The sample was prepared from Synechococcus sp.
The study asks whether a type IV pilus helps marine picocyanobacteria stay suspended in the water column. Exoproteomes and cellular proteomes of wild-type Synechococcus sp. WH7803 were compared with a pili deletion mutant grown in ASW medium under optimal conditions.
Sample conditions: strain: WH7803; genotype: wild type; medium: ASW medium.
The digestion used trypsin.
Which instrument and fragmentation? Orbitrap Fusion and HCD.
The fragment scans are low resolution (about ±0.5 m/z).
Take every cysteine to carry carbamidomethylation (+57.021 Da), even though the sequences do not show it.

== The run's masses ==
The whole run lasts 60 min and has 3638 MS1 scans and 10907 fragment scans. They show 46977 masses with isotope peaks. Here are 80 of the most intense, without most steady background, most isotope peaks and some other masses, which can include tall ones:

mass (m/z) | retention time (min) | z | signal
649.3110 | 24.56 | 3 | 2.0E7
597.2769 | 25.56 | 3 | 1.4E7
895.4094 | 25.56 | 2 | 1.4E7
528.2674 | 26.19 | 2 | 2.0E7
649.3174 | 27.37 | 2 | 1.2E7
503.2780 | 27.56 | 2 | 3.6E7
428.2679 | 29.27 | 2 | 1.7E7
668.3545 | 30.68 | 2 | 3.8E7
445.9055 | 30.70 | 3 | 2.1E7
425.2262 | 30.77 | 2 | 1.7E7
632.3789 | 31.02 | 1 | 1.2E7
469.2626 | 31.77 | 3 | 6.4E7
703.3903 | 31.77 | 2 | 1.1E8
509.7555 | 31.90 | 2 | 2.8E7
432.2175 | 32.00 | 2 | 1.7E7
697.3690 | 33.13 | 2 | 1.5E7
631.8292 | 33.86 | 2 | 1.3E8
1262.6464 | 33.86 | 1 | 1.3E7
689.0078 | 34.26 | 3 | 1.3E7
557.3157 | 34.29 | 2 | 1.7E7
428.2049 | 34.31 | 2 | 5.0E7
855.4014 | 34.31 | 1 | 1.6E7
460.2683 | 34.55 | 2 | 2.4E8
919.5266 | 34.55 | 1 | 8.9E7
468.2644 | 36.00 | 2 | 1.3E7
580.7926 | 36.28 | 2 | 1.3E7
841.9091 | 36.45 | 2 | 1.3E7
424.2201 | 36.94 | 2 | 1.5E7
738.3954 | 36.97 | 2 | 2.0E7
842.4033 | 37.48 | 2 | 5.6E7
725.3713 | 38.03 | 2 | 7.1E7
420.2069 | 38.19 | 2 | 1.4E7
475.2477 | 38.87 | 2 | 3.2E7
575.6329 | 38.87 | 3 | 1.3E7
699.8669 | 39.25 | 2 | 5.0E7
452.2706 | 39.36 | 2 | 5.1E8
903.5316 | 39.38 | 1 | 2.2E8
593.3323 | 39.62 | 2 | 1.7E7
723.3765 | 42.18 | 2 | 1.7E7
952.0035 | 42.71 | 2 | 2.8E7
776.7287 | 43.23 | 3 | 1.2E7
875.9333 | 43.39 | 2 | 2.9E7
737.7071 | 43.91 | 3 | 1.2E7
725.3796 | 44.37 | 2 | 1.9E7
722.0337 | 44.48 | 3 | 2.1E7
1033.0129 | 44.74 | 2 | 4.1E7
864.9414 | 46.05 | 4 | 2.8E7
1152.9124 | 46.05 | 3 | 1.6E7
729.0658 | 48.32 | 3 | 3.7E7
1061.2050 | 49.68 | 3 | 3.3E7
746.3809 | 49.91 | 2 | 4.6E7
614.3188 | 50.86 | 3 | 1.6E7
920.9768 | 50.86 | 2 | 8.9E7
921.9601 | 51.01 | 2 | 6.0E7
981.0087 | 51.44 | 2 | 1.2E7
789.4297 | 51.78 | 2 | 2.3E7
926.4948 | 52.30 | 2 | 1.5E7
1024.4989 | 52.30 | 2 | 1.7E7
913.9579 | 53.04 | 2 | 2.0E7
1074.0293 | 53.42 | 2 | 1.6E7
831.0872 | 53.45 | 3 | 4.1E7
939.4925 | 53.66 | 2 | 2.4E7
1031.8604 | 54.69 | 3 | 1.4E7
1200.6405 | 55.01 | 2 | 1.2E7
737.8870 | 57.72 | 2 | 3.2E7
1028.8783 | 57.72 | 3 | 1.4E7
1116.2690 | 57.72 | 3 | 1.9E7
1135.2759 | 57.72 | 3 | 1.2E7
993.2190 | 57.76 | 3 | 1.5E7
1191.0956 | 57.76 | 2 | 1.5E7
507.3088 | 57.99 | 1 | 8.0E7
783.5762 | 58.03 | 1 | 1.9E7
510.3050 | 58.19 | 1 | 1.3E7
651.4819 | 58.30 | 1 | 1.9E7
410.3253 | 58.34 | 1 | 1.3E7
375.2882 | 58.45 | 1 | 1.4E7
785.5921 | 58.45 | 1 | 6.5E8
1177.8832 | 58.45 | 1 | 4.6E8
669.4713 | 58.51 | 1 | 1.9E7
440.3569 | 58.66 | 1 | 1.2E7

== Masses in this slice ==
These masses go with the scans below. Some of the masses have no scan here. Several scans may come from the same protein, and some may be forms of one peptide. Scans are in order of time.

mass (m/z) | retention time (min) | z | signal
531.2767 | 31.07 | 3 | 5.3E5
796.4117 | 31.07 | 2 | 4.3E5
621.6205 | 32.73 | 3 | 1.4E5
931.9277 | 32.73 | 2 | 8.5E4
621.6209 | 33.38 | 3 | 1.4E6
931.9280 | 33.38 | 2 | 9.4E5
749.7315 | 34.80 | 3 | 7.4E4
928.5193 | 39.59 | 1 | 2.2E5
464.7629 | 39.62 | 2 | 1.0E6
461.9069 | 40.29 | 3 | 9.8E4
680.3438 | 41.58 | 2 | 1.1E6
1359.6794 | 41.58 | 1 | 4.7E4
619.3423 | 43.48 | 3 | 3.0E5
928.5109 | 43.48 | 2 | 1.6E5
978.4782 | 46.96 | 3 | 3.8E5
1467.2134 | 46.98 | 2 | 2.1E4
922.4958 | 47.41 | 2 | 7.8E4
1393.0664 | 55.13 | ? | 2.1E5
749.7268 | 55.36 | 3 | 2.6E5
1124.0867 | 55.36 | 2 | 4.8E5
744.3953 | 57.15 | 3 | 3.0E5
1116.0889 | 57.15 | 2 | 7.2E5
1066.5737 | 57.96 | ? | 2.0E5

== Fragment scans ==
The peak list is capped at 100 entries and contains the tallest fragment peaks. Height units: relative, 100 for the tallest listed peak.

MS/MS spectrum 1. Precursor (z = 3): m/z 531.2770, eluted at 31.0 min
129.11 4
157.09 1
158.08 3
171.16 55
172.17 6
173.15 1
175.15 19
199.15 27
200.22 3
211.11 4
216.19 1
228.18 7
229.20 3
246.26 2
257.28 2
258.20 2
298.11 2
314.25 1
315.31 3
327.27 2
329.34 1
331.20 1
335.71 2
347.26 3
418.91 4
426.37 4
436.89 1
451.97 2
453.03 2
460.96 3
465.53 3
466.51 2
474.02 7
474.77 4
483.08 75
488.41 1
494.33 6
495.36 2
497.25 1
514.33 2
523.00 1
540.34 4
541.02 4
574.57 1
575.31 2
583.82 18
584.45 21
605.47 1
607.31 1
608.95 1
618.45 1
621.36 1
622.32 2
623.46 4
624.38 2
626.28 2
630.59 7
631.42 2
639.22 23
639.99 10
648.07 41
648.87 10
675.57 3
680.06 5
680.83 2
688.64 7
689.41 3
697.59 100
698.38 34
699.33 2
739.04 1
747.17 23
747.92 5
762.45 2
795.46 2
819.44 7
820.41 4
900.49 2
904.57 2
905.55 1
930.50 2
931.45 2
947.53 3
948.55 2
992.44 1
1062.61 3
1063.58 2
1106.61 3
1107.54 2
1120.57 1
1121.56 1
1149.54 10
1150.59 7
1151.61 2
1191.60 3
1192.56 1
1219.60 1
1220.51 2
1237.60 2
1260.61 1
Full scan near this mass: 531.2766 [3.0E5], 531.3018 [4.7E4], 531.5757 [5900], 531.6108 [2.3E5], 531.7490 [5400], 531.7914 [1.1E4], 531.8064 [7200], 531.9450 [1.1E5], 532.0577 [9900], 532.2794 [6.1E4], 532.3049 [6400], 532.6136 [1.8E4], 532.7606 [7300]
Ranking:
1. VVVQSDQGREFTAR (confident, 99%)
From: Prochlorococcus/marine Synechococcus Hyper-Conserved Protein (PSHCP) (C7K08_05010, A0A2P7EFI3, Synechococcus lacustris)
Peak labels:
158.08,y(1)-NH3
171.16,a(2)
175.15,y(1)
199.15,b(2)
228.18,y(2)-H2O
246.26,y(2)
347.26,y(3)
418.91,y(7) 2+
426.37,b(4)
483.08,y(8) 2+
494.33,y(4)
540.34,y(9) 2+
583.82,y(10) 2+
639.22,y(11)-H2O 2+ or y(11)-NH3 2+
648.07,y(11) 2+
697.59,y(12) 2+
747.17,y(13) 2+
762.45,y(6)-NH3
1149.54,y(10)-NH3
1150.59,y(10)-NH3 M+1

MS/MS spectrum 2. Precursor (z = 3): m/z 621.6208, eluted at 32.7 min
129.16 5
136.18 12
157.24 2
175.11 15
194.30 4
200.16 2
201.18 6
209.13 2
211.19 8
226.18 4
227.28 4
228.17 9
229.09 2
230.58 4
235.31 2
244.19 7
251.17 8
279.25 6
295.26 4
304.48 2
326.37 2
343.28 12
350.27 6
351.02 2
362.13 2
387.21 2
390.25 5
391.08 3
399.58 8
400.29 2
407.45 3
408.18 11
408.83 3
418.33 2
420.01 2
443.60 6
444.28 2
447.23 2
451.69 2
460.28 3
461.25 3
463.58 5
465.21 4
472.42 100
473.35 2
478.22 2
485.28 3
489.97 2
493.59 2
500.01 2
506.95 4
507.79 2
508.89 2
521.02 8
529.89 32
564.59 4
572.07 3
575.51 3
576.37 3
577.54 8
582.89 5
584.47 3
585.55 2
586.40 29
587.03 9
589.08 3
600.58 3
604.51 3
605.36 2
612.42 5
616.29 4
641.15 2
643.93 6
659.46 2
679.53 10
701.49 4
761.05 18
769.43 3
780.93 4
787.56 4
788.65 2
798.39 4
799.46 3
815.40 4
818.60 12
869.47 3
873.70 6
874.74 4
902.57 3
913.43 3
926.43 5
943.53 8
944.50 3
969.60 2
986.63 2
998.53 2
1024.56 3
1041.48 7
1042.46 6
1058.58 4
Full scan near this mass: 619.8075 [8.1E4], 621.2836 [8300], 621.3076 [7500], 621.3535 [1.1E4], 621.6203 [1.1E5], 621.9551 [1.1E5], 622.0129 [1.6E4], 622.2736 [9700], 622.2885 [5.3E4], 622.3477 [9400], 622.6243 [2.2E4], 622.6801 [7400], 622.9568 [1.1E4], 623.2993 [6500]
Ranking:
1. VQDYADIDGAPEERER (confident, 99%)
Peak labels:
136.18,imm Y
175.11,y(1)
200.16,a(2)
211.19,b(2)-NH3
228.17,b(2)
343.28,b(3)
408.18,y(6) 2+
460.28,y(3)
472.42,y(8) 2+
521.02,y(9)-H2O 2+
529.89,y(9) 2+
586.40,y(10) 2+
679.53,y(12) 2+
761.05,y(13) 2+
815.40,y(6)
818.60,y(14) 2+
943.53,y(8)
944.50,y(8) M+1
1058.58,y(9)

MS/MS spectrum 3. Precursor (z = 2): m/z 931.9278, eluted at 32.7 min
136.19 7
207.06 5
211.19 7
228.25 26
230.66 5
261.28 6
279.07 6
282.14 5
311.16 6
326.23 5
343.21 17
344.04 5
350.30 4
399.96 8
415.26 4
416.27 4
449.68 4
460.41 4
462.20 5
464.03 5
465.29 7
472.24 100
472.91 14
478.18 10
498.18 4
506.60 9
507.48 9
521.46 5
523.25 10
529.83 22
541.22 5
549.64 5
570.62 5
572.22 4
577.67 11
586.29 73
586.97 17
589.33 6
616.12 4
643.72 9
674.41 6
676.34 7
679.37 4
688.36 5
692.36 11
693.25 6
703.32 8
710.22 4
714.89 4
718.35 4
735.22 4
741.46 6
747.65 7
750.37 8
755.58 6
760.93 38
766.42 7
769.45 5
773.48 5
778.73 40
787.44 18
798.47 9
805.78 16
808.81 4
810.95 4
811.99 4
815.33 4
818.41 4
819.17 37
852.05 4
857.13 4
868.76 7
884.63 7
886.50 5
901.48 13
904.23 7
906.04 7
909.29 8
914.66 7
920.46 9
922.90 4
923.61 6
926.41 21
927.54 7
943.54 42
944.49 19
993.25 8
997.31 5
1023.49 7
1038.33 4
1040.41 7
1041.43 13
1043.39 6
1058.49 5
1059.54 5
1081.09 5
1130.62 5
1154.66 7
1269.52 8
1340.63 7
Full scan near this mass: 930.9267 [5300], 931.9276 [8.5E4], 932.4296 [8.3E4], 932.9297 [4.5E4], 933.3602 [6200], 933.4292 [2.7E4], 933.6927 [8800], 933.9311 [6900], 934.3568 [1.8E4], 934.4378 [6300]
The same neutral mass as scan 2, at another charge and at about the same time. Recurring here: that scan's y(8), y(8) 2+, y(9), y(9) 2+, y(10) 2+, y(12) 2+, y(13) 2+ and y(14) 2+.
Ranking:
1. VQDYADIDGAPEERER (confident, 99%)
Peak labels:
136.19,imm Y
211.19,b(2)-NH3
228.25,b(2)
326.23,b(3)-NH3
343.21,b(3)
460.41,y(3)
472.24,y(8) 2+
478.18,a(4)
529.83,y(9) 2+
586.29,y(10) 2+
589.33,y(4)
674.41,b(6)-H2O
679.37,y(12) 2+
692.36,b(6)
693.25,b(6) M+1
718.35,y(5)
760.93,y(13) 2+
787.44,b(7)-H2O
798.47,y(6)-NH3
818.41,y(14) 2+
886.50,y(7)
920.46,b(8)
943.54,y(8)
944.49,y(8) M+1
1058.49,y(9)
1154.66,y(10)-NH3

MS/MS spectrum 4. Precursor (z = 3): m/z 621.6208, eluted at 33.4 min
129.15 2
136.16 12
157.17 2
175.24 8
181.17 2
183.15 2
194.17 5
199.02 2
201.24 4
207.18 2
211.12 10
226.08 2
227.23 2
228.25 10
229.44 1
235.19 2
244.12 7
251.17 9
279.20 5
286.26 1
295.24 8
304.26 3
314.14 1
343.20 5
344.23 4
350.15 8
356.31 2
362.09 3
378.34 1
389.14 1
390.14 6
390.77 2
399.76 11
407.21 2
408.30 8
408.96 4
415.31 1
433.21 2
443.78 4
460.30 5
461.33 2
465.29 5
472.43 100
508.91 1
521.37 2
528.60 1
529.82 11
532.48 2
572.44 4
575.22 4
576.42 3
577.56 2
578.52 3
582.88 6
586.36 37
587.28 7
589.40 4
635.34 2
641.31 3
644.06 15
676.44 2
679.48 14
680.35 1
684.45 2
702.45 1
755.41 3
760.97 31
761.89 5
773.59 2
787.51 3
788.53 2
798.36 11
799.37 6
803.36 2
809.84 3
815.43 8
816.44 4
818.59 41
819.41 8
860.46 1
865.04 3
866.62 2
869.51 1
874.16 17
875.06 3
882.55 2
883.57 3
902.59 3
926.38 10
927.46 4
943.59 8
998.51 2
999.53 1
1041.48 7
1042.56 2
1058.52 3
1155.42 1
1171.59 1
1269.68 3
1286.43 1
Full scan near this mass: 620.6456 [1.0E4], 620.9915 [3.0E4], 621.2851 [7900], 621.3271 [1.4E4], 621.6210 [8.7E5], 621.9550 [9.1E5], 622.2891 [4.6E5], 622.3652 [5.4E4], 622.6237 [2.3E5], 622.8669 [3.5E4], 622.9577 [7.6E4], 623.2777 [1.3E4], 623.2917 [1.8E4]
Same precursor as scan 2. Shared peaks include scan 2's y(8), y(8) 2+, y(9), y(9) 2+, y(10) 2+, y(12) 2+, y(13) 2+ and y(14) 2+.
Ranking:
1. VQDYADIDGAPEERER (confident, 99%)
Peak labels:
136.16,imm Y
157.17,y(1)-H2O
175.24,y(1)
211.12,b(2)-NH3
228.25,b(2)
304.26,y(2)
343.20,b(3)
408.30,y(6) 2+
460.30,y(3)
472.43,y(8) 2+
529.82,y(9) 2+
572.44,y(4)-NH3
586.36,y(10) 2+
589.40,y(4)
644.06,y(11) 2+
679.48,y(12) 2+
760.97,y(13) 2+
787.51,b(7)-H2O
798.36,y(6)-NH3
799.37,y(6)-NH3 M+1
815.43,y(6)
816.44,y(6) M+1
818.59,y(14) 2+
943.59,y(8)
1058.52,y(9)

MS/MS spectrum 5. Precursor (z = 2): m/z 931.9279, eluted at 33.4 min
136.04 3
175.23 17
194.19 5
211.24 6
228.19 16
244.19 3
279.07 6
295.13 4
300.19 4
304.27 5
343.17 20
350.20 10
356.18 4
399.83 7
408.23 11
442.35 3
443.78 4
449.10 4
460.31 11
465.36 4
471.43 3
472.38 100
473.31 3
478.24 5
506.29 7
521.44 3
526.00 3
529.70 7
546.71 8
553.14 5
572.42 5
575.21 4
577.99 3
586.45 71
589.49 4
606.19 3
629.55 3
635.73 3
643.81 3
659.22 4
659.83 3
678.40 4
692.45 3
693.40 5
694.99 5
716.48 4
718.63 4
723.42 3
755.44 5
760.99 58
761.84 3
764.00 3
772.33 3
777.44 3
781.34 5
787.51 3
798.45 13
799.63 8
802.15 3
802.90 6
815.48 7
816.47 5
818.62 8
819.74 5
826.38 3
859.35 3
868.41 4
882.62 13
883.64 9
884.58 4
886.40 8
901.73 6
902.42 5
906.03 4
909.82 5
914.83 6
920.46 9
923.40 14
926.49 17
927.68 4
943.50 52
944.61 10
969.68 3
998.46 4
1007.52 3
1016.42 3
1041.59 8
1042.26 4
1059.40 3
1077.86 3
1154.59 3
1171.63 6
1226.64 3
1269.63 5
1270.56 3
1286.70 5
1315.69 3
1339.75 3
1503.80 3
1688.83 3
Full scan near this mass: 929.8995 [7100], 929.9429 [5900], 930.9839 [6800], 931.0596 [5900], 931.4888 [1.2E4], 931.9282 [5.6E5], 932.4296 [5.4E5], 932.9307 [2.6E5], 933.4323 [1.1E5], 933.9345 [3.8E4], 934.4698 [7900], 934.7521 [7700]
Same precursor as scan 3. Shared peaks include that scan's b(8), y(3), y(4), y(7), y(8), y(8) 2+, y(10) 2+ and y(13) 2+.
Ranking:
1. VQDYADIDGAPEERER (confident, 99%)
Peak labels:
136.04,imm Y
175.23,y(1)
211.24,b(2)-NH3
228.19,b(2)
304.27,y(2)
343.17,b(3)
442.35,y(3)-H2O
460.31,y(3)
472.38,y(8) 2+
478.24,a(4)
506.29,b(4)
572.42,y(4)-NH3
586.45,y(10) 2+
589.49,y(4)
643.81,y(11) 2+
692.45,b(6)
760.99,y(13) 2+
777.44,a(7)
787.51,b(7)-H2O
798.45,y(6)-NH3
799.63,y(6)-NH3 M+1
815.48,y(6)
816.47,y(6) M+1
868.41,y(7)-H2O
882.62,y(15) 2+
886.40,y(7)
902.42,b(8)-H2O
920.46,b(8)
926.49,y(8)-NH3
927.68,y(8)-NH3 M+1
943.50,y(8)
944.61,y(8) M+1
1041.59,y(9)-NH3
1154.59,y(10)-NH3
1171.63,y(10)
1269.63,y(11)-NH3
1270.56,y(11)-NH3 M+1
1286.70,y(11)
1339.75,y(12)-H2O
1503.80,y(13)-NH3
1688.83,b(15)

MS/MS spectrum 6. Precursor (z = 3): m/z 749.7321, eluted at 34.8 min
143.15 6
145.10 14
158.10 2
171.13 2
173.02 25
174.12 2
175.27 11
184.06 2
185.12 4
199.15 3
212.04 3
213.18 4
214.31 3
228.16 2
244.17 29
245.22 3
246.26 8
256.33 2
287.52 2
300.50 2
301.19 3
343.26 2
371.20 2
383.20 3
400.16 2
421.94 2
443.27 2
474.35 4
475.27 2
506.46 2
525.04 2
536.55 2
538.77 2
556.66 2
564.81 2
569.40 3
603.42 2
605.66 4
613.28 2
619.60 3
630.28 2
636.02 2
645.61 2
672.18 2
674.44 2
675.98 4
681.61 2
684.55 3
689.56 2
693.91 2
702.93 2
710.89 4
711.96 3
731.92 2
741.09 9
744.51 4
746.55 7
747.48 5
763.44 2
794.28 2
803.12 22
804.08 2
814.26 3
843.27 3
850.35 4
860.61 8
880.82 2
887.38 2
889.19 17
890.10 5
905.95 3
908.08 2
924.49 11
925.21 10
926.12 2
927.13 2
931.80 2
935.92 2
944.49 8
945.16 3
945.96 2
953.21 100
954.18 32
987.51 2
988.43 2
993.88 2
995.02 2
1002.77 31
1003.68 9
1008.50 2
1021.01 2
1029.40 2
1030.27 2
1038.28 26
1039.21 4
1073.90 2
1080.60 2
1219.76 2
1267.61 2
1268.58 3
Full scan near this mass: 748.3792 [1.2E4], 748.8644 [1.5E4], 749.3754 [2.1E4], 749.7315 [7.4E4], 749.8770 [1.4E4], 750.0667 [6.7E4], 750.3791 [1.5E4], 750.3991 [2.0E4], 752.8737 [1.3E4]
Ranking: no peptide assigned

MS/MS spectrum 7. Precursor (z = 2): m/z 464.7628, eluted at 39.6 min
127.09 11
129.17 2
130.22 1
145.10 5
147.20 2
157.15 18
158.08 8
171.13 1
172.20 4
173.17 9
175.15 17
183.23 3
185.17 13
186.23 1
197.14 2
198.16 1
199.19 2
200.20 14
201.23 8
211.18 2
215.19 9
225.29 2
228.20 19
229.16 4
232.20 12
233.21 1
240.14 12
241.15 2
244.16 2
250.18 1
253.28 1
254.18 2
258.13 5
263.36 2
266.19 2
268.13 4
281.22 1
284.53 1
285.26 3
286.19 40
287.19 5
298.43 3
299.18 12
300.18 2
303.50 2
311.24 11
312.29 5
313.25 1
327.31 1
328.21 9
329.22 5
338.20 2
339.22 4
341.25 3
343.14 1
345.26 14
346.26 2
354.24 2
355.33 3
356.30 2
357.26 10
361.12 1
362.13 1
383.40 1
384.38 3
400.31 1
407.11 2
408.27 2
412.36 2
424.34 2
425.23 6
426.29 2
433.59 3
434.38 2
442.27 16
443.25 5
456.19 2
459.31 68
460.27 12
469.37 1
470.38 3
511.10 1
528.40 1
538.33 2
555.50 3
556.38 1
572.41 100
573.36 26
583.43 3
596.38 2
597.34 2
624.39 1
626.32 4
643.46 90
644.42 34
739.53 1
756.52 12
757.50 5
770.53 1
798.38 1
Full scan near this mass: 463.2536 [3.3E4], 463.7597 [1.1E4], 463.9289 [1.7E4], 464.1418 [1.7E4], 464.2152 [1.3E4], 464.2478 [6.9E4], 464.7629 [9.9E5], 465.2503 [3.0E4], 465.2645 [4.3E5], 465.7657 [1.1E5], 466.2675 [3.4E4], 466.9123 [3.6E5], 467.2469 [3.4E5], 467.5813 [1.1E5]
Ranking:
1. GDLAINIGR (confident, 99%)
Peak labels:
145.10,a(2)
157.15,y(1)-H2O
173.17,b(2)
175.15,y(1)
215.19,y(2)-NH3
232.20,y(2)
258.13,a(3)
268.13,b(3)-H2O
286.19,b(3)
328.21,y(3)-NH3
339.22,b(4)-H2O
345.26,y(3)
357.26,b(4)
442.27,y(4)-NH3 or a(5)
459.31,y(4)
460.27,y(4) M+1
470.38,b(5)
572.41,y(5)
573.36,y(5) M+1
643.46,y(6)
644.42,y(6) M+1
756.52,y(7)
757.50,y(7) M+1

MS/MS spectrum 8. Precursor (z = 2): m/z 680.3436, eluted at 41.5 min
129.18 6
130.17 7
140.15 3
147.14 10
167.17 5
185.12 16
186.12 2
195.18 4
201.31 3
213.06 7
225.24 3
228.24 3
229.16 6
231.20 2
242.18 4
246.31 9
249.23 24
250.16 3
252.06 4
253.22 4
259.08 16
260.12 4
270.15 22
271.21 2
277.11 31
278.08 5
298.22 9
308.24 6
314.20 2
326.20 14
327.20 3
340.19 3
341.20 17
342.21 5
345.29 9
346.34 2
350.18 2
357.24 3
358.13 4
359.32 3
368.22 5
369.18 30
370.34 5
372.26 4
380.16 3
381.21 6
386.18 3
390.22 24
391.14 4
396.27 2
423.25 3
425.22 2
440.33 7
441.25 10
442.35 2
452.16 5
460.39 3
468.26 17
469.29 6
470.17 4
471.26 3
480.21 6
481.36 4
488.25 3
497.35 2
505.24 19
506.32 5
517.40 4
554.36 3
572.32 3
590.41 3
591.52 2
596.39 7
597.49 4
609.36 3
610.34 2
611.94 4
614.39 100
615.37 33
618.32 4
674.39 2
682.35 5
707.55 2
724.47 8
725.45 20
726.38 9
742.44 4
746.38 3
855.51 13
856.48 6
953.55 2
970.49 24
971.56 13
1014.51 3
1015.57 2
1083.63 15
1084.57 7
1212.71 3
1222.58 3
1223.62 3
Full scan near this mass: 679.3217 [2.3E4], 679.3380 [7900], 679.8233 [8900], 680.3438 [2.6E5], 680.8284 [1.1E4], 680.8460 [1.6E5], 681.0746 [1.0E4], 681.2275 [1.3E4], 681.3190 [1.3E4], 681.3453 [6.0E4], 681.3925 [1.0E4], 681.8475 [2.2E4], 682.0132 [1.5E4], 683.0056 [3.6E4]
Ranking:
1. M[Oxidation]ELDLQPGDVVK (confident, 99%)
From: Prochlorococcus/marine Synechococcus Hyper-Conserved Protein (PSHCP) (C7K08_05010, A0A2P7EFI3, Synechococcus lacustris)
Peak labels:
129.18,y(1)-H2O
147.14,y(1)
228.24,y(2)-H2O
229.16,y(2)-NH3
246.31,y(2)
249.23,a(2)
259.08,b(2)-H2O
277.11,b(2)
345.29,y(3)
390.22,b(3)
391.14,b(3) M+1
460.39,y(4)
505.24,b(4)
506.32,b(4) M+1
517.40,y(5)
590.41,a(5)
596.39,y(6)-H2O
614.39,y(6)
615.37,y(6) M+1
618.32,b(5)
724.47,y(7)-H2O
725.45,y(7)-NH3
726.38,y(7)-NH3 M+1
742.44,y(7)
746.38,b(6)
855.51,y(8)
856.48,y(8) M+1
953.55,y(9)-NH3
970.49,y(9)
971.56,y(9) M+1
1083.63,y(10)
1084.57,y(10) M+1
1212.71,y(11)

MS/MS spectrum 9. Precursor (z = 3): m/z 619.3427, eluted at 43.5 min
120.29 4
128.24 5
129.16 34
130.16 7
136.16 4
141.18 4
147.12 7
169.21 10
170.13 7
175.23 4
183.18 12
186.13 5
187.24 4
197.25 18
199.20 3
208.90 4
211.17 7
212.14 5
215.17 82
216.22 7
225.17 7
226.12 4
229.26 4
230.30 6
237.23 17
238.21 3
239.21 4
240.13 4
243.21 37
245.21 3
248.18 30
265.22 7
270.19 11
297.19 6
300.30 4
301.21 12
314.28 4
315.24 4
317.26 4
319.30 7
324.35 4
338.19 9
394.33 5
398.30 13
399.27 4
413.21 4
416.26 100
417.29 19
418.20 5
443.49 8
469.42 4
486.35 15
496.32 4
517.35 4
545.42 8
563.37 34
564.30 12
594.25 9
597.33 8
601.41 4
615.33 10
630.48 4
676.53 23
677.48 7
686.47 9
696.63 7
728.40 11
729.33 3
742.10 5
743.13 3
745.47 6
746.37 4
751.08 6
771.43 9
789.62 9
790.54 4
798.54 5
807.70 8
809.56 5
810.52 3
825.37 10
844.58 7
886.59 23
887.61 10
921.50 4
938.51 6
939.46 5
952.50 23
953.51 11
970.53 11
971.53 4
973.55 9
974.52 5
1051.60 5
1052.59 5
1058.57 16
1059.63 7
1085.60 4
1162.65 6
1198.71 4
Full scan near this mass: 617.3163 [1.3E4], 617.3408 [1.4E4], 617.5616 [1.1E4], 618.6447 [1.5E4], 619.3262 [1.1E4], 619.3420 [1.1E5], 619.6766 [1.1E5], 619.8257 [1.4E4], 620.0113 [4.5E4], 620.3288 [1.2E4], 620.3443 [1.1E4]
Ranking:
1. EILEGQKGDPLLFPATK (confident, 99%)
Peak labels:
129.16,y(1)-H2O
147.12,y(1)
215.17,a(2)
225.17,b(2)-H2O
243.21,b(2)
248.18,y(2)
301.21,y(3)-H2O
319.30,y(3)
338.19,b(3)-H2O
398.30,y(4)-H2O
416.26,y(4)
417.29,y(4) M+1
563.37,y(5)
564.30,y(5) M+1
594.25,y(11) 2+
676.53,y(6)
677.48,y(6) M+1
686.47,y(13) 2+
751.08,y(14) 2+
771.43,y(7)-H2O
789.62,y(7)
790.54,y(7) M+1
886.59,y(8)
887.61,y(8) M+1
952.50,b(9)-H2O
953.51,b(9)-H2O M+1
970.53,b(9)
971.53,b(9) M+1
1058.57,y(10)
1059.63,y(10) M+1
1162.65,b(11)-H2O

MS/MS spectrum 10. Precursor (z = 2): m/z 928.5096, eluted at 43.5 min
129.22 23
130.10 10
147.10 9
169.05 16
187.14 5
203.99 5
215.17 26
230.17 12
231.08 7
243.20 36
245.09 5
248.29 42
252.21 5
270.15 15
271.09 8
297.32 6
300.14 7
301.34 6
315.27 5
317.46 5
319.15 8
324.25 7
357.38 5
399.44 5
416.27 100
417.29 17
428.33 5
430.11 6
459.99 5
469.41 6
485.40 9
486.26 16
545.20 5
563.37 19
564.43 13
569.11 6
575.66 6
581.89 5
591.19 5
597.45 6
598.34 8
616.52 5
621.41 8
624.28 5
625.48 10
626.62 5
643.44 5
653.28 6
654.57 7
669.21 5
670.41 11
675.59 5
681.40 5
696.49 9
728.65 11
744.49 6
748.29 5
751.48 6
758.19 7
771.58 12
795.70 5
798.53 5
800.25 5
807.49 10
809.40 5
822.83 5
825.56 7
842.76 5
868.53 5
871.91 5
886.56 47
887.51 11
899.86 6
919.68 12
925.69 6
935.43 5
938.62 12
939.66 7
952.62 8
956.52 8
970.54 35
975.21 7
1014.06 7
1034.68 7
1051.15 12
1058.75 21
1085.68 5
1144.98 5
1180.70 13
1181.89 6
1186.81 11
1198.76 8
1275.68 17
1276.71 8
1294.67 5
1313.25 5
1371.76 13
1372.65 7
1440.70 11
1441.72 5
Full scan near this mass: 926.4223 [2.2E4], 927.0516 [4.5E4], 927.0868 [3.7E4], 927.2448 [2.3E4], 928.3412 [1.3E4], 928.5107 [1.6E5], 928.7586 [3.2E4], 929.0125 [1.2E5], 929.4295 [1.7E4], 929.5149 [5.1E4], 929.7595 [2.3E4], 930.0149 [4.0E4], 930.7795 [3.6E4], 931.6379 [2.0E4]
Same neutral mass as scan 9, at another charge and at about the same time. The peaks in common include that scan's b(9), y(1), y(2), y(3), y(4), y(5), y(8) and y(10).
Ranking:
1. EILEGQKGDPLLFPATK (confident, 98%)
Peak labels:
129.22,y(1)-H2O
147.10,y(1)
215.17,a(2)
230.17,y(2)-H2O
243.20,b(2)
248.29,y(2)
319.15,y(3)
416.27,y(4)
417.29,y(4) M+1
485.40,b(4)
563.37,y(5)
653.28,b(6)-NH3
670.41,b(6)
771.58,y(7)-H2O
798.53,b(7)
807.49,y(15) 2+
868.53,y(8)-H2O
886.56,y(8)
887.51,y(8) M+1
919.68,parent-H2O 2+
952.62,b(9)-H2O
970.54,b(9)
1058.75,y(10)
1180.70,b(11)
1181.89,b(11) M+1
1186.81,y(11)
1275.68,b(12)-H2O
1371.76,y(13)
1372.65,y(13) M+1
1440.70,b(13)
1441.72,b(13) M+1

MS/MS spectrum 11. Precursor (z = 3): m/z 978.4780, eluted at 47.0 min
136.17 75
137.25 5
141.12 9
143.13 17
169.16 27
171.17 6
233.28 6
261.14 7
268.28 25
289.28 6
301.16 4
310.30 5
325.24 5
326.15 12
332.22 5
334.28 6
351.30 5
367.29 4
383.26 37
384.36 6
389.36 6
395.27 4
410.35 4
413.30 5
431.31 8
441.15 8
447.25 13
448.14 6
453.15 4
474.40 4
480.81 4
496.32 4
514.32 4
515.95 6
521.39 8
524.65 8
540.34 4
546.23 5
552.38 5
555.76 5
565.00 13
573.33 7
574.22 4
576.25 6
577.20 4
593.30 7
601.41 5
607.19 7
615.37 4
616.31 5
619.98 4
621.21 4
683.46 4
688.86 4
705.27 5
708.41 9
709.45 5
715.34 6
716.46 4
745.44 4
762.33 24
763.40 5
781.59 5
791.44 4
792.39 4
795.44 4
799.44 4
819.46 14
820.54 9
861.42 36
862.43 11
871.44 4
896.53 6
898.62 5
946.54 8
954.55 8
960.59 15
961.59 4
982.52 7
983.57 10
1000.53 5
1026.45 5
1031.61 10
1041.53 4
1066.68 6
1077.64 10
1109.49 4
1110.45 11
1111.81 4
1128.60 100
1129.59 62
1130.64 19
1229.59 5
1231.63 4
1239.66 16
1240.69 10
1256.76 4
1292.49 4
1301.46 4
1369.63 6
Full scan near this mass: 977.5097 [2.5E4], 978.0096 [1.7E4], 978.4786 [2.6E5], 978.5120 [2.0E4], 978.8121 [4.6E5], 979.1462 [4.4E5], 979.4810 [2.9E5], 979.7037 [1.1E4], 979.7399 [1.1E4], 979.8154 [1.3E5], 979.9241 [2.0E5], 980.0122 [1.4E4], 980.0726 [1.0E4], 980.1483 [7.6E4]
Ranking:
1. GIYPAVDPLDSTSTM[Oxidation]LQPAVVGEEHYK (confident, 99%)
Peak labels:
136.17,imm Y
143.13,a(2)
171.17,b(2)
310.30,y(2)
334.28,b(3)
431.31,b(4) or y(7) 2+
447.25,y(3)
480.81,y(8) 2+
521.39,b(10) 2+
565.00,y(10) 2+ or b(11) 2+
576.25,y(4)
601.41,b(6)
705.27,y(5)
762.33,y(6)
763.40,y(6) M+1
795.44,b(8)-H2O
861.42,y(7)
862.43,y(7) M+1
960.59,y(8)
961.59,y(8) M+1
1031.61,y(9)
1041.53,b(10)
1077.64,b(21)-H2O 2+
1128.60,y(10) or b(11)
1229.59,b(12)
1239.66,y(11)-NH3
1240.69,y(11)-NH3 M+1
1256.76,y(11)

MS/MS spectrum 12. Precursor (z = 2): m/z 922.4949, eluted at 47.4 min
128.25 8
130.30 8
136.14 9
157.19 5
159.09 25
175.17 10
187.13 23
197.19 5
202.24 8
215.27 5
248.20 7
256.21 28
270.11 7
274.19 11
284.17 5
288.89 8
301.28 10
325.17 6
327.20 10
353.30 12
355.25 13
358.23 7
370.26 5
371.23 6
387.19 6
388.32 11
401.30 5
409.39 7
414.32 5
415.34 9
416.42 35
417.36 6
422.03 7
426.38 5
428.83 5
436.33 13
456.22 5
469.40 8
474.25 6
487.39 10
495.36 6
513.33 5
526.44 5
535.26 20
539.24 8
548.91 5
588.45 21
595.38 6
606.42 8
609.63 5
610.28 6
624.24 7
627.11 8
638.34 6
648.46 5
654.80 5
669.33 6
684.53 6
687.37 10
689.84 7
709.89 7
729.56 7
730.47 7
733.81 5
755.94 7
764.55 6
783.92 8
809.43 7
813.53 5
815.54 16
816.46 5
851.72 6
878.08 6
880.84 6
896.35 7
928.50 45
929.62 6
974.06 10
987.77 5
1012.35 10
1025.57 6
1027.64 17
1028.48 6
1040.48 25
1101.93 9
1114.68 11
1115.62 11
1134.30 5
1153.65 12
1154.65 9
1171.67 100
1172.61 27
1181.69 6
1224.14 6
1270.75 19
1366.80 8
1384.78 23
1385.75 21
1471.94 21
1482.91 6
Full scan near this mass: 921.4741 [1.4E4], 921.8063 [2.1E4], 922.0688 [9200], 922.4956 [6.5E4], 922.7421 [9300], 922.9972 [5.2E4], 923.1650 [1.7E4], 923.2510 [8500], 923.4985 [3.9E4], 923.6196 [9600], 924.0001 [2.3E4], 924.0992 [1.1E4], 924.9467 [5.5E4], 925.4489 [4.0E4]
Ranking:
1. SVSVSNVGSVLQVGDGIAR (confident, 99%)
Peak labels:
157.19,y(1)-H2O
159.09,a(2)
175.17,y(1)
187.13,b(2)
256.21,b(3)-H2O
274.19,b(3)
355.25,b(4)-H2O
416.42,y(4)
417.36,y(4) M+1
513.33,y(5)-H2O
588.45,y(6)
669.33,y(7)-H2O
687.37,y(7)
815.54,y(8)
816.46,y(8) M+1
928.50,y(9)
929.62,y(9) M+1
1027.64,y(10)
1028.48,y(10) M+1
1114.68,y(11)
1153.65,y(12)-H2O
1171.67,y(12)
1172.61,y(12) M+1
1270.75,y(13)
1366.80,y(14)-H2O
1384.78,y(14)
1385.75,y(14) M+1
1471.94,y(15)

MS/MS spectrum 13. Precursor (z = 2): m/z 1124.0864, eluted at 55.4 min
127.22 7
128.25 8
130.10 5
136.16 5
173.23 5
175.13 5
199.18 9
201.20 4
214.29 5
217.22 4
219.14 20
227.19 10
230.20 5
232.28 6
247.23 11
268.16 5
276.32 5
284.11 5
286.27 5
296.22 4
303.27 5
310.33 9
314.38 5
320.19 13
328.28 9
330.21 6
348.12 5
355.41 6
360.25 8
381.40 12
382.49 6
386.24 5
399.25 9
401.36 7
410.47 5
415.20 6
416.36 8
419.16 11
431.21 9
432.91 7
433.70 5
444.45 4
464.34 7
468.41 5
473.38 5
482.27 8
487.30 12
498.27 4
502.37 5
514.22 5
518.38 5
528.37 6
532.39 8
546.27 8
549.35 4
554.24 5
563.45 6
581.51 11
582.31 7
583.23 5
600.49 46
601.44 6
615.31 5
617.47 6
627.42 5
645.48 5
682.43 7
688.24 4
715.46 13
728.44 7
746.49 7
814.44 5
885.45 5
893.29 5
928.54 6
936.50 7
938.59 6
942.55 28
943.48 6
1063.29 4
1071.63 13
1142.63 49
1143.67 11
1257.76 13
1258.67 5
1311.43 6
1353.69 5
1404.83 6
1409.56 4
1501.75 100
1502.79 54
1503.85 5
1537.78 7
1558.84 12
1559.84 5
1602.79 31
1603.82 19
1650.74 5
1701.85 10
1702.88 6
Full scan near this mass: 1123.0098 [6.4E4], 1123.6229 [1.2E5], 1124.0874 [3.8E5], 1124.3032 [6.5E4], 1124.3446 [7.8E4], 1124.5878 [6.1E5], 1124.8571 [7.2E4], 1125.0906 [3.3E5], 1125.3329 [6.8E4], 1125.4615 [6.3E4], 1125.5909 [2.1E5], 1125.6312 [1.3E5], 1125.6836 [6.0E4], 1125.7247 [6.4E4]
Ranking:
1. LLTAM[Oxidation]VTPFDAEGAVDLALAGR (confident, 99%)
Peak labels:
175.13,y(1)
199.18,a(2)
227.19,b(2)
232.28,y(2)
303.27,y(3)
310.33,b(3)-H2O
328.28,b(3)
381.40,b(4)-H2O
399.25,b(4)
416.36,y(4)
487.30,y(5)
518.38,a(5)
528.37,b(5)-H2O
546.27,b(5)
600.49,y(6)
601.44,y(6) M+1
617.47,a(6)
627.42,b(6)-H2O
645.48,b(6)
715.46,y(7)
728.44,b(7)-H2O
746.49,b(7)
814.44,y(8)
885.45,y(9)
942.55,y(10)
943.48,y(10) M+1
1071.63,y(11)
1142.63,y(12)
1143.67,y(12) M+1
1257.76,y(13)
1258.67,y(13) M+1
1404.83,y(14)
1501.75,y(15)
1502.79,y(15) M+1
1602.79,y(16)
1603.82,y(16) M+1
1701.85,y(17)
1702.88,y(17) M+1

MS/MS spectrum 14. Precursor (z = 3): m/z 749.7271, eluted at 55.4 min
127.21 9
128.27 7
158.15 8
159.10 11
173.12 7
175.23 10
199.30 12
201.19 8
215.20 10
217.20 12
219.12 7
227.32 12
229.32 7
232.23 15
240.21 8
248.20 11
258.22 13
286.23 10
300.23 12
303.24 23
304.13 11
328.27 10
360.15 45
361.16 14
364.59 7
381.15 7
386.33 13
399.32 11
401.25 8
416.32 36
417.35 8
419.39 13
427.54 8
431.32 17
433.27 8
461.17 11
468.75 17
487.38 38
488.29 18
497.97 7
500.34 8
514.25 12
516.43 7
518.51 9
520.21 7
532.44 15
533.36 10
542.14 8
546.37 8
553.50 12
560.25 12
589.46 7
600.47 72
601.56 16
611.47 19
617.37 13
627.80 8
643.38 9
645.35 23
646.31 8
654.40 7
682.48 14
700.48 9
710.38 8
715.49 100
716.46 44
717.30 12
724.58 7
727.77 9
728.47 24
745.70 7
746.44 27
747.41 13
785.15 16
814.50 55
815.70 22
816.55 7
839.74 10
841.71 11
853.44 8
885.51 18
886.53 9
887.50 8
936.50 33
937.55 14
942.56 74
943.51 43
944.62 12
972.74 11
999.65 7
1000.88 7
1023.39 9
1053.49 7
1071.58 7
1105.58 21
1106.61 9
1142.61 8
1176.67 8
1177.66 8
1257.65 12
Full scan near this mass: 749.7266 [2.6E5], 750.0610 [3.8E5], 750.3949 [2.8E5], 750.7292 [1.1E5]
The same neutral mass as scan 13, at another charge and at about the same time. The peaks in common include scan 13's y(6), y(7), y(8), y(9), y(10), y(11), y(12) and y(13).
Ranking:
1. LLTAM[Oxidation]VTPFDAEGAVDLALAGR (confident, 99%)
Peak labels:
158.15,y(1)-NH3
175.23,y(1)
199.30,a(2)
227.32,b(2)
232.23,y(2)
286.23,y(3)-NH3
300.23,a(3)
303.24,y(3)
328.27,b(3)
399.32,b(4)
416.32,y(4)
417.35,y(4) M+1
487.38,y(5)
546.37,b(5)
600.47,y(6)
601.56,y(6) M+1
617.37,a(6)
645.35,b(6)
646.31,b(6) M+1
715.49,y(7)
716.46,y(7) M+1
728.47,b(7)-H2O
746.44,b(7)
747.41,b(7) M+1
814.50,y(8)
885.51,y(9)
886.53,y(9) M+1
942.56,y(10)
943.51,y(10) M+1
999.65,b(20)-H2O 2+
1071.58,y(11)
1105.58,b(10)
1106.61,b(10) M+1
1142.61,y(12)
1176.67,b(11)
1257.65,y(13)

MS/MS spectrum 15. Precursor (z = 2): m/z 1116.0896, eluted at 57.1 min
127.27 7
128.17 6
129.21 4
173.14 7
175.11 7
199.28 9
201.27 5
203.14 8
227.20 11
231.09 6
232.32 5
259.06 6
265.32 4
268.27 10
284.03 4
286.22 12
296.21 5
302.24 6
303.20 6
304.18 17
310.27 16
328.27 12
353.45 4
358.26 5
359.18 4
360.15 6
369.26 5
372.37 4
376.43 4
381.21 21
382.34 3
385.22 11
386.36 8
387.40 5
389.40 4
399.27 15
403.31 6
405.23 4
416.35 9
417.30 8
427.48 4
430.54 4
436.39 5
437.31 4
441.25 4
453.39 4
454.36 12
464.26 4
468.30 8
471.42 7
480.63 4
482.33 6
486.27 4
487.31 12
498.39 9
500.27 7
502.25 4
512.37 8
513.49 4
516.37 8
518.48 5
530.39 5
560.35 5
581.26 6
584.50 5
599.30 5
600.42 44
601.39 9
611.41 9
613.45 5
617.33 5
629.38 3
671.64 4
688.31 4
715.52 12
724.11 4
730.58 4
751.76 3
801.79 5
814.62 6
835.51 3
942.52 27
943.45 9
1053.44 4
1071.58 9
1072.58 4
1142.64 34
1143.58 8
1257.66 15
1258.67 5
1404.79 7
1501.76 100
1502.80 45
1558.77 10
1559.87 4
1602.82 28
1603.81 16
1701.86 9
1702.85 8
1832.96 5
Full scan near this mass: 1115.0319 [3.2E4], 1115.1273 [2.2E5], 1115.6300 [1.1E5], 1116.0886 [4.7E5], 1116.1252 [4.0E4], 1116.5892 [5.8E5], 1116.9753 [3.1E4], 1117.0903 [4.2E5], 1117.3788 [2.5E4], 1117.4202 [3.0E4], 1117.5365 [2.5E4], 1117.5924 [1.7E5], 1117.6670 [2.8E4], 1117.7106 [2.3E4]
Compared with scan 13, the neutral mass is about 15.99 Da lighter. Shared peaks include that scan's y(8), y(10), y(12), y(13), y(14), y(15), y(16) and y(17). Shifted by that mass: scan 13's b(5) to 530.39, b(6) to 629.38, b(7) to 730.58.
Ranking:
1. LLTAMVTPFDAEGAVDLALAGR (confident, 99%)
Peak labels:
175.11,y(1)
199.28,a(2)
227.20,b(2)
286.22,y(3)-NH3
303.20,y(3)
310.27,b(3)-H2O
328.27,b(3)
381.21,b(4)-H2O
382.34,b(4)-H2O M+1
399.27,b(4)
416.35,y(4)
487.31,y(5)
502.25,a(5)
512.37,b(5)-H2O
513.49,b(5)-H2O M+1
530.39,b(5)
600.42,y(6)
611.41,b(6)-H2O
629.38,b(6)
715.52,y(7)
730.58,b(7)
814.62,y(8)
942.52,y(10)
943.45,y(10) M+1
1071.58,y(11) or b(10)-H2O
1142.64,y(12)
1143.58,y(12) M+1
1257.66,y(13)
1258.67,y(13) M+1
1404.79,y(14)
1501.76,y(15)
1502.80,y(15) M+1
1602.82,y(16)
1603.81,y(16) M+1
1701.86,y(17)
1702.85,y(17) M+1
1832.96,y(18)

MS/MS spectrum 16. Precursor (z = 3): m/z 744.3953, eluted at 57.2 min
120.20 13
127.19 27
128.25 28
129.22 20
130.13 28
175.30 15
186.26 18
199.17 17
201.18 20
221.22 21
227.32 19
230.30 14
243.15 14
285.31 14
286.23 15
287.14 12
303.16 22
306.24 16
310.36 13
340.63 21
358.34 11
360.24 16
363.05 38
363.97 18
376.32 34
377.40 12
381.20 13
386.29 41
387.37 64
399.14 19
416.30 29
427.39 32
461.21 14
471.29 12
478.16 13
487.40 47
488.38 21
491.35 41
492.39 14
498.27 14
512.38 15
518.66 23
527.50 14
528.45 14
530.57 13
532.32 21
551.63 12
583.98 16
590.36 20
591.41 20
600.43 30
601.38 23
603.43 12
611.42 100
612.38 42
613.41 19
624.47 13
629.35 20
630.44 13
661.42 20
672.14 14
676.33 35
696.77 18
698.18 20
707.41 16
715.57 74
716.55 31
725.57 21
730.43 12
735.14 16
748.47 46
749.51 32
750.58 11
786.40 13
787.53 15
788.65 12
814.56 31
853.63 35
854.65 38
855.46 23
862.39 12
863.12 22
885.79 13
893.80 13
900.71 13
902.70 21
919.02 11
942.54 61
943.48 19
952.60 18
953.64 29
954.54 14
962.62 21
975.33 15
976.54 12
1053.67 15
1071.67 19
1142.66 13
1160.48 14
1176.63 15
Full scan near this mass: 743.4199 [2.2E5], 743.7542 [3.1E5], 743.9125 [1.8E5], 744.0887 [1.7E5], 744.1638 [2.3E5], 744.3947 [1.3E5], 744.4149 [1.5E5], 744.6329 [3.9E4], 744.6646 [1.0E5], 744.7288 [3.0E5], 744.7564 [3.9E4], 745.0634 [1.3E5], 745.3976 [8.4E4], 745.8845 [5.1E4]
The same neutral mass as scan 15, in a different charge state and at about the same time. The peaks in common include scan 15's y(3), y(4), y(5), y(6), y(7), y(8), y(10) and y(12).
Ranking:
1. LLTAMVTPFDAEGAVDLALAGR (confident, 99%)
Peak labels:
120.20,imm F
175.30,y(1)
227.32,b(2)
286.23,y(3)-NH3
303.16,y(3)
416.30,y(4)
487.40,y(5)
512.38,b(5)-H2O
600.43,y(6)
611.42,b(6)-H2O
612.38,b(6)-H2O M+1
629.35,b(6) or y(13) 2+
715.57,y(7)
716.55,y(7) M+1
730.43,b(7)
814.56,y(8)
942.54,y(10)
943.48,y(10) M+1
952.60,y(19) 2+
1071.67,y(11)
1142.66,y(12)

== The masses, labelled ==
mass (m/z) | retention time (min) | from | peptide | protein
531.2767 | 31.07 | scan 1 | VVVQSDQGREFTAR | Prochlorococcus/marine Synechococcus Hyper-Conserved Protein (PSHCP) (A0A2P7EFI3)
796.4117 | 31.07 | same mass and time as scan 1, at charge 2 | VVVQSDQGREFTAR | Prochlorococcus/marine Synechococcus Hyper-Conserved Protein (PSHCP) (A0A2P7EFI3)
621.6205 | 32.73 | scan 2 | VQDYADIDGAPEERER | -
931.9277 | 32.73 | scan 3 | VQDYADIDGAPEERER | -
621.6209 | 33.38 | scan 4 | VQDYADIDGAPEERER | -
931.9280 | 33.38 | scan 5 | VQDYADIDGAPEERER | -
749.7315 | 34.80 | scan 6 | unknown | -
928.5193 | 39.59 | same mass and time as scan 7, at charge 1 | GDLAINIGR | -
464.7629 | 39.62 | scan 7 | GDLAINIGR | -
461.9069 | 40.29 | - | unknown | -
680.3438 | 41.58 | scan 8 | M[Oxidation]ELDLQPGDVVK | Prochlorococcus/marine Synechococcus Hyper-Conserved Protein (PSHCP) (A0A2P7EFI3)
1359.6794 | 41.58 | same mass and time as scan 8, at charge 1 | M[Oxidation]ELDLQPGDVVK | Prochlorococcus/marine Synechococcus Hyper-Conserved Protein (PSHCP) (A0A2P7EFI3)
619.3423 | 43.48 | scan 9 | EILEGQKGDPLLFPATK | -
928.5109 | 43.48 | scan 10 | EILEGQKGDPLLFPATK | -
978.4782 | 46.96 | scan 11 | GIYPAVDPLDSTSTM[Oxidation]LQPAVVGEEHYK | -
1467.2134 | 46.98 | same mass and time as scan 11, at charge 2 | GIYPAVDPLDSTSTM[Oxidation]LQPAVVGEEHYK | -
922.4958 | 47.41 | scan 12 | SVSVSNVGSVLQVGDGIAR | -
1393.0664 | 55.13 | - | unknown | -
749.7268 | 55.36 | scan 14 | LLTAM[Oxidation]VTPFDAEGAVDLALAGR | -
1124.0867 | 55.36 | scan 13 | LLTAM[Oxidation]VTPFDAEGAVDLALAGR | -
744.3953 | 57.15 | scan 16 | LLTAMVTPFDAEGAVDLALAGR | -
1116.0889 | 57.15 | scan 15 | LLTAMVTPFDAEGAVDLALAGR | -
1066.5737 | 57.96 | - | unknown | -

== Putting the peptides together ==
- Scans 1 and 8: 2 peptides of Prochlorococcus/marine Synechococcus Hyper-Conserved Protein (PSHCP) (C7K08_05010, A0A2P7EFI3, Synechococcus lacustris). These scans cover residues 1-12 and 35-48 of its 62 residues.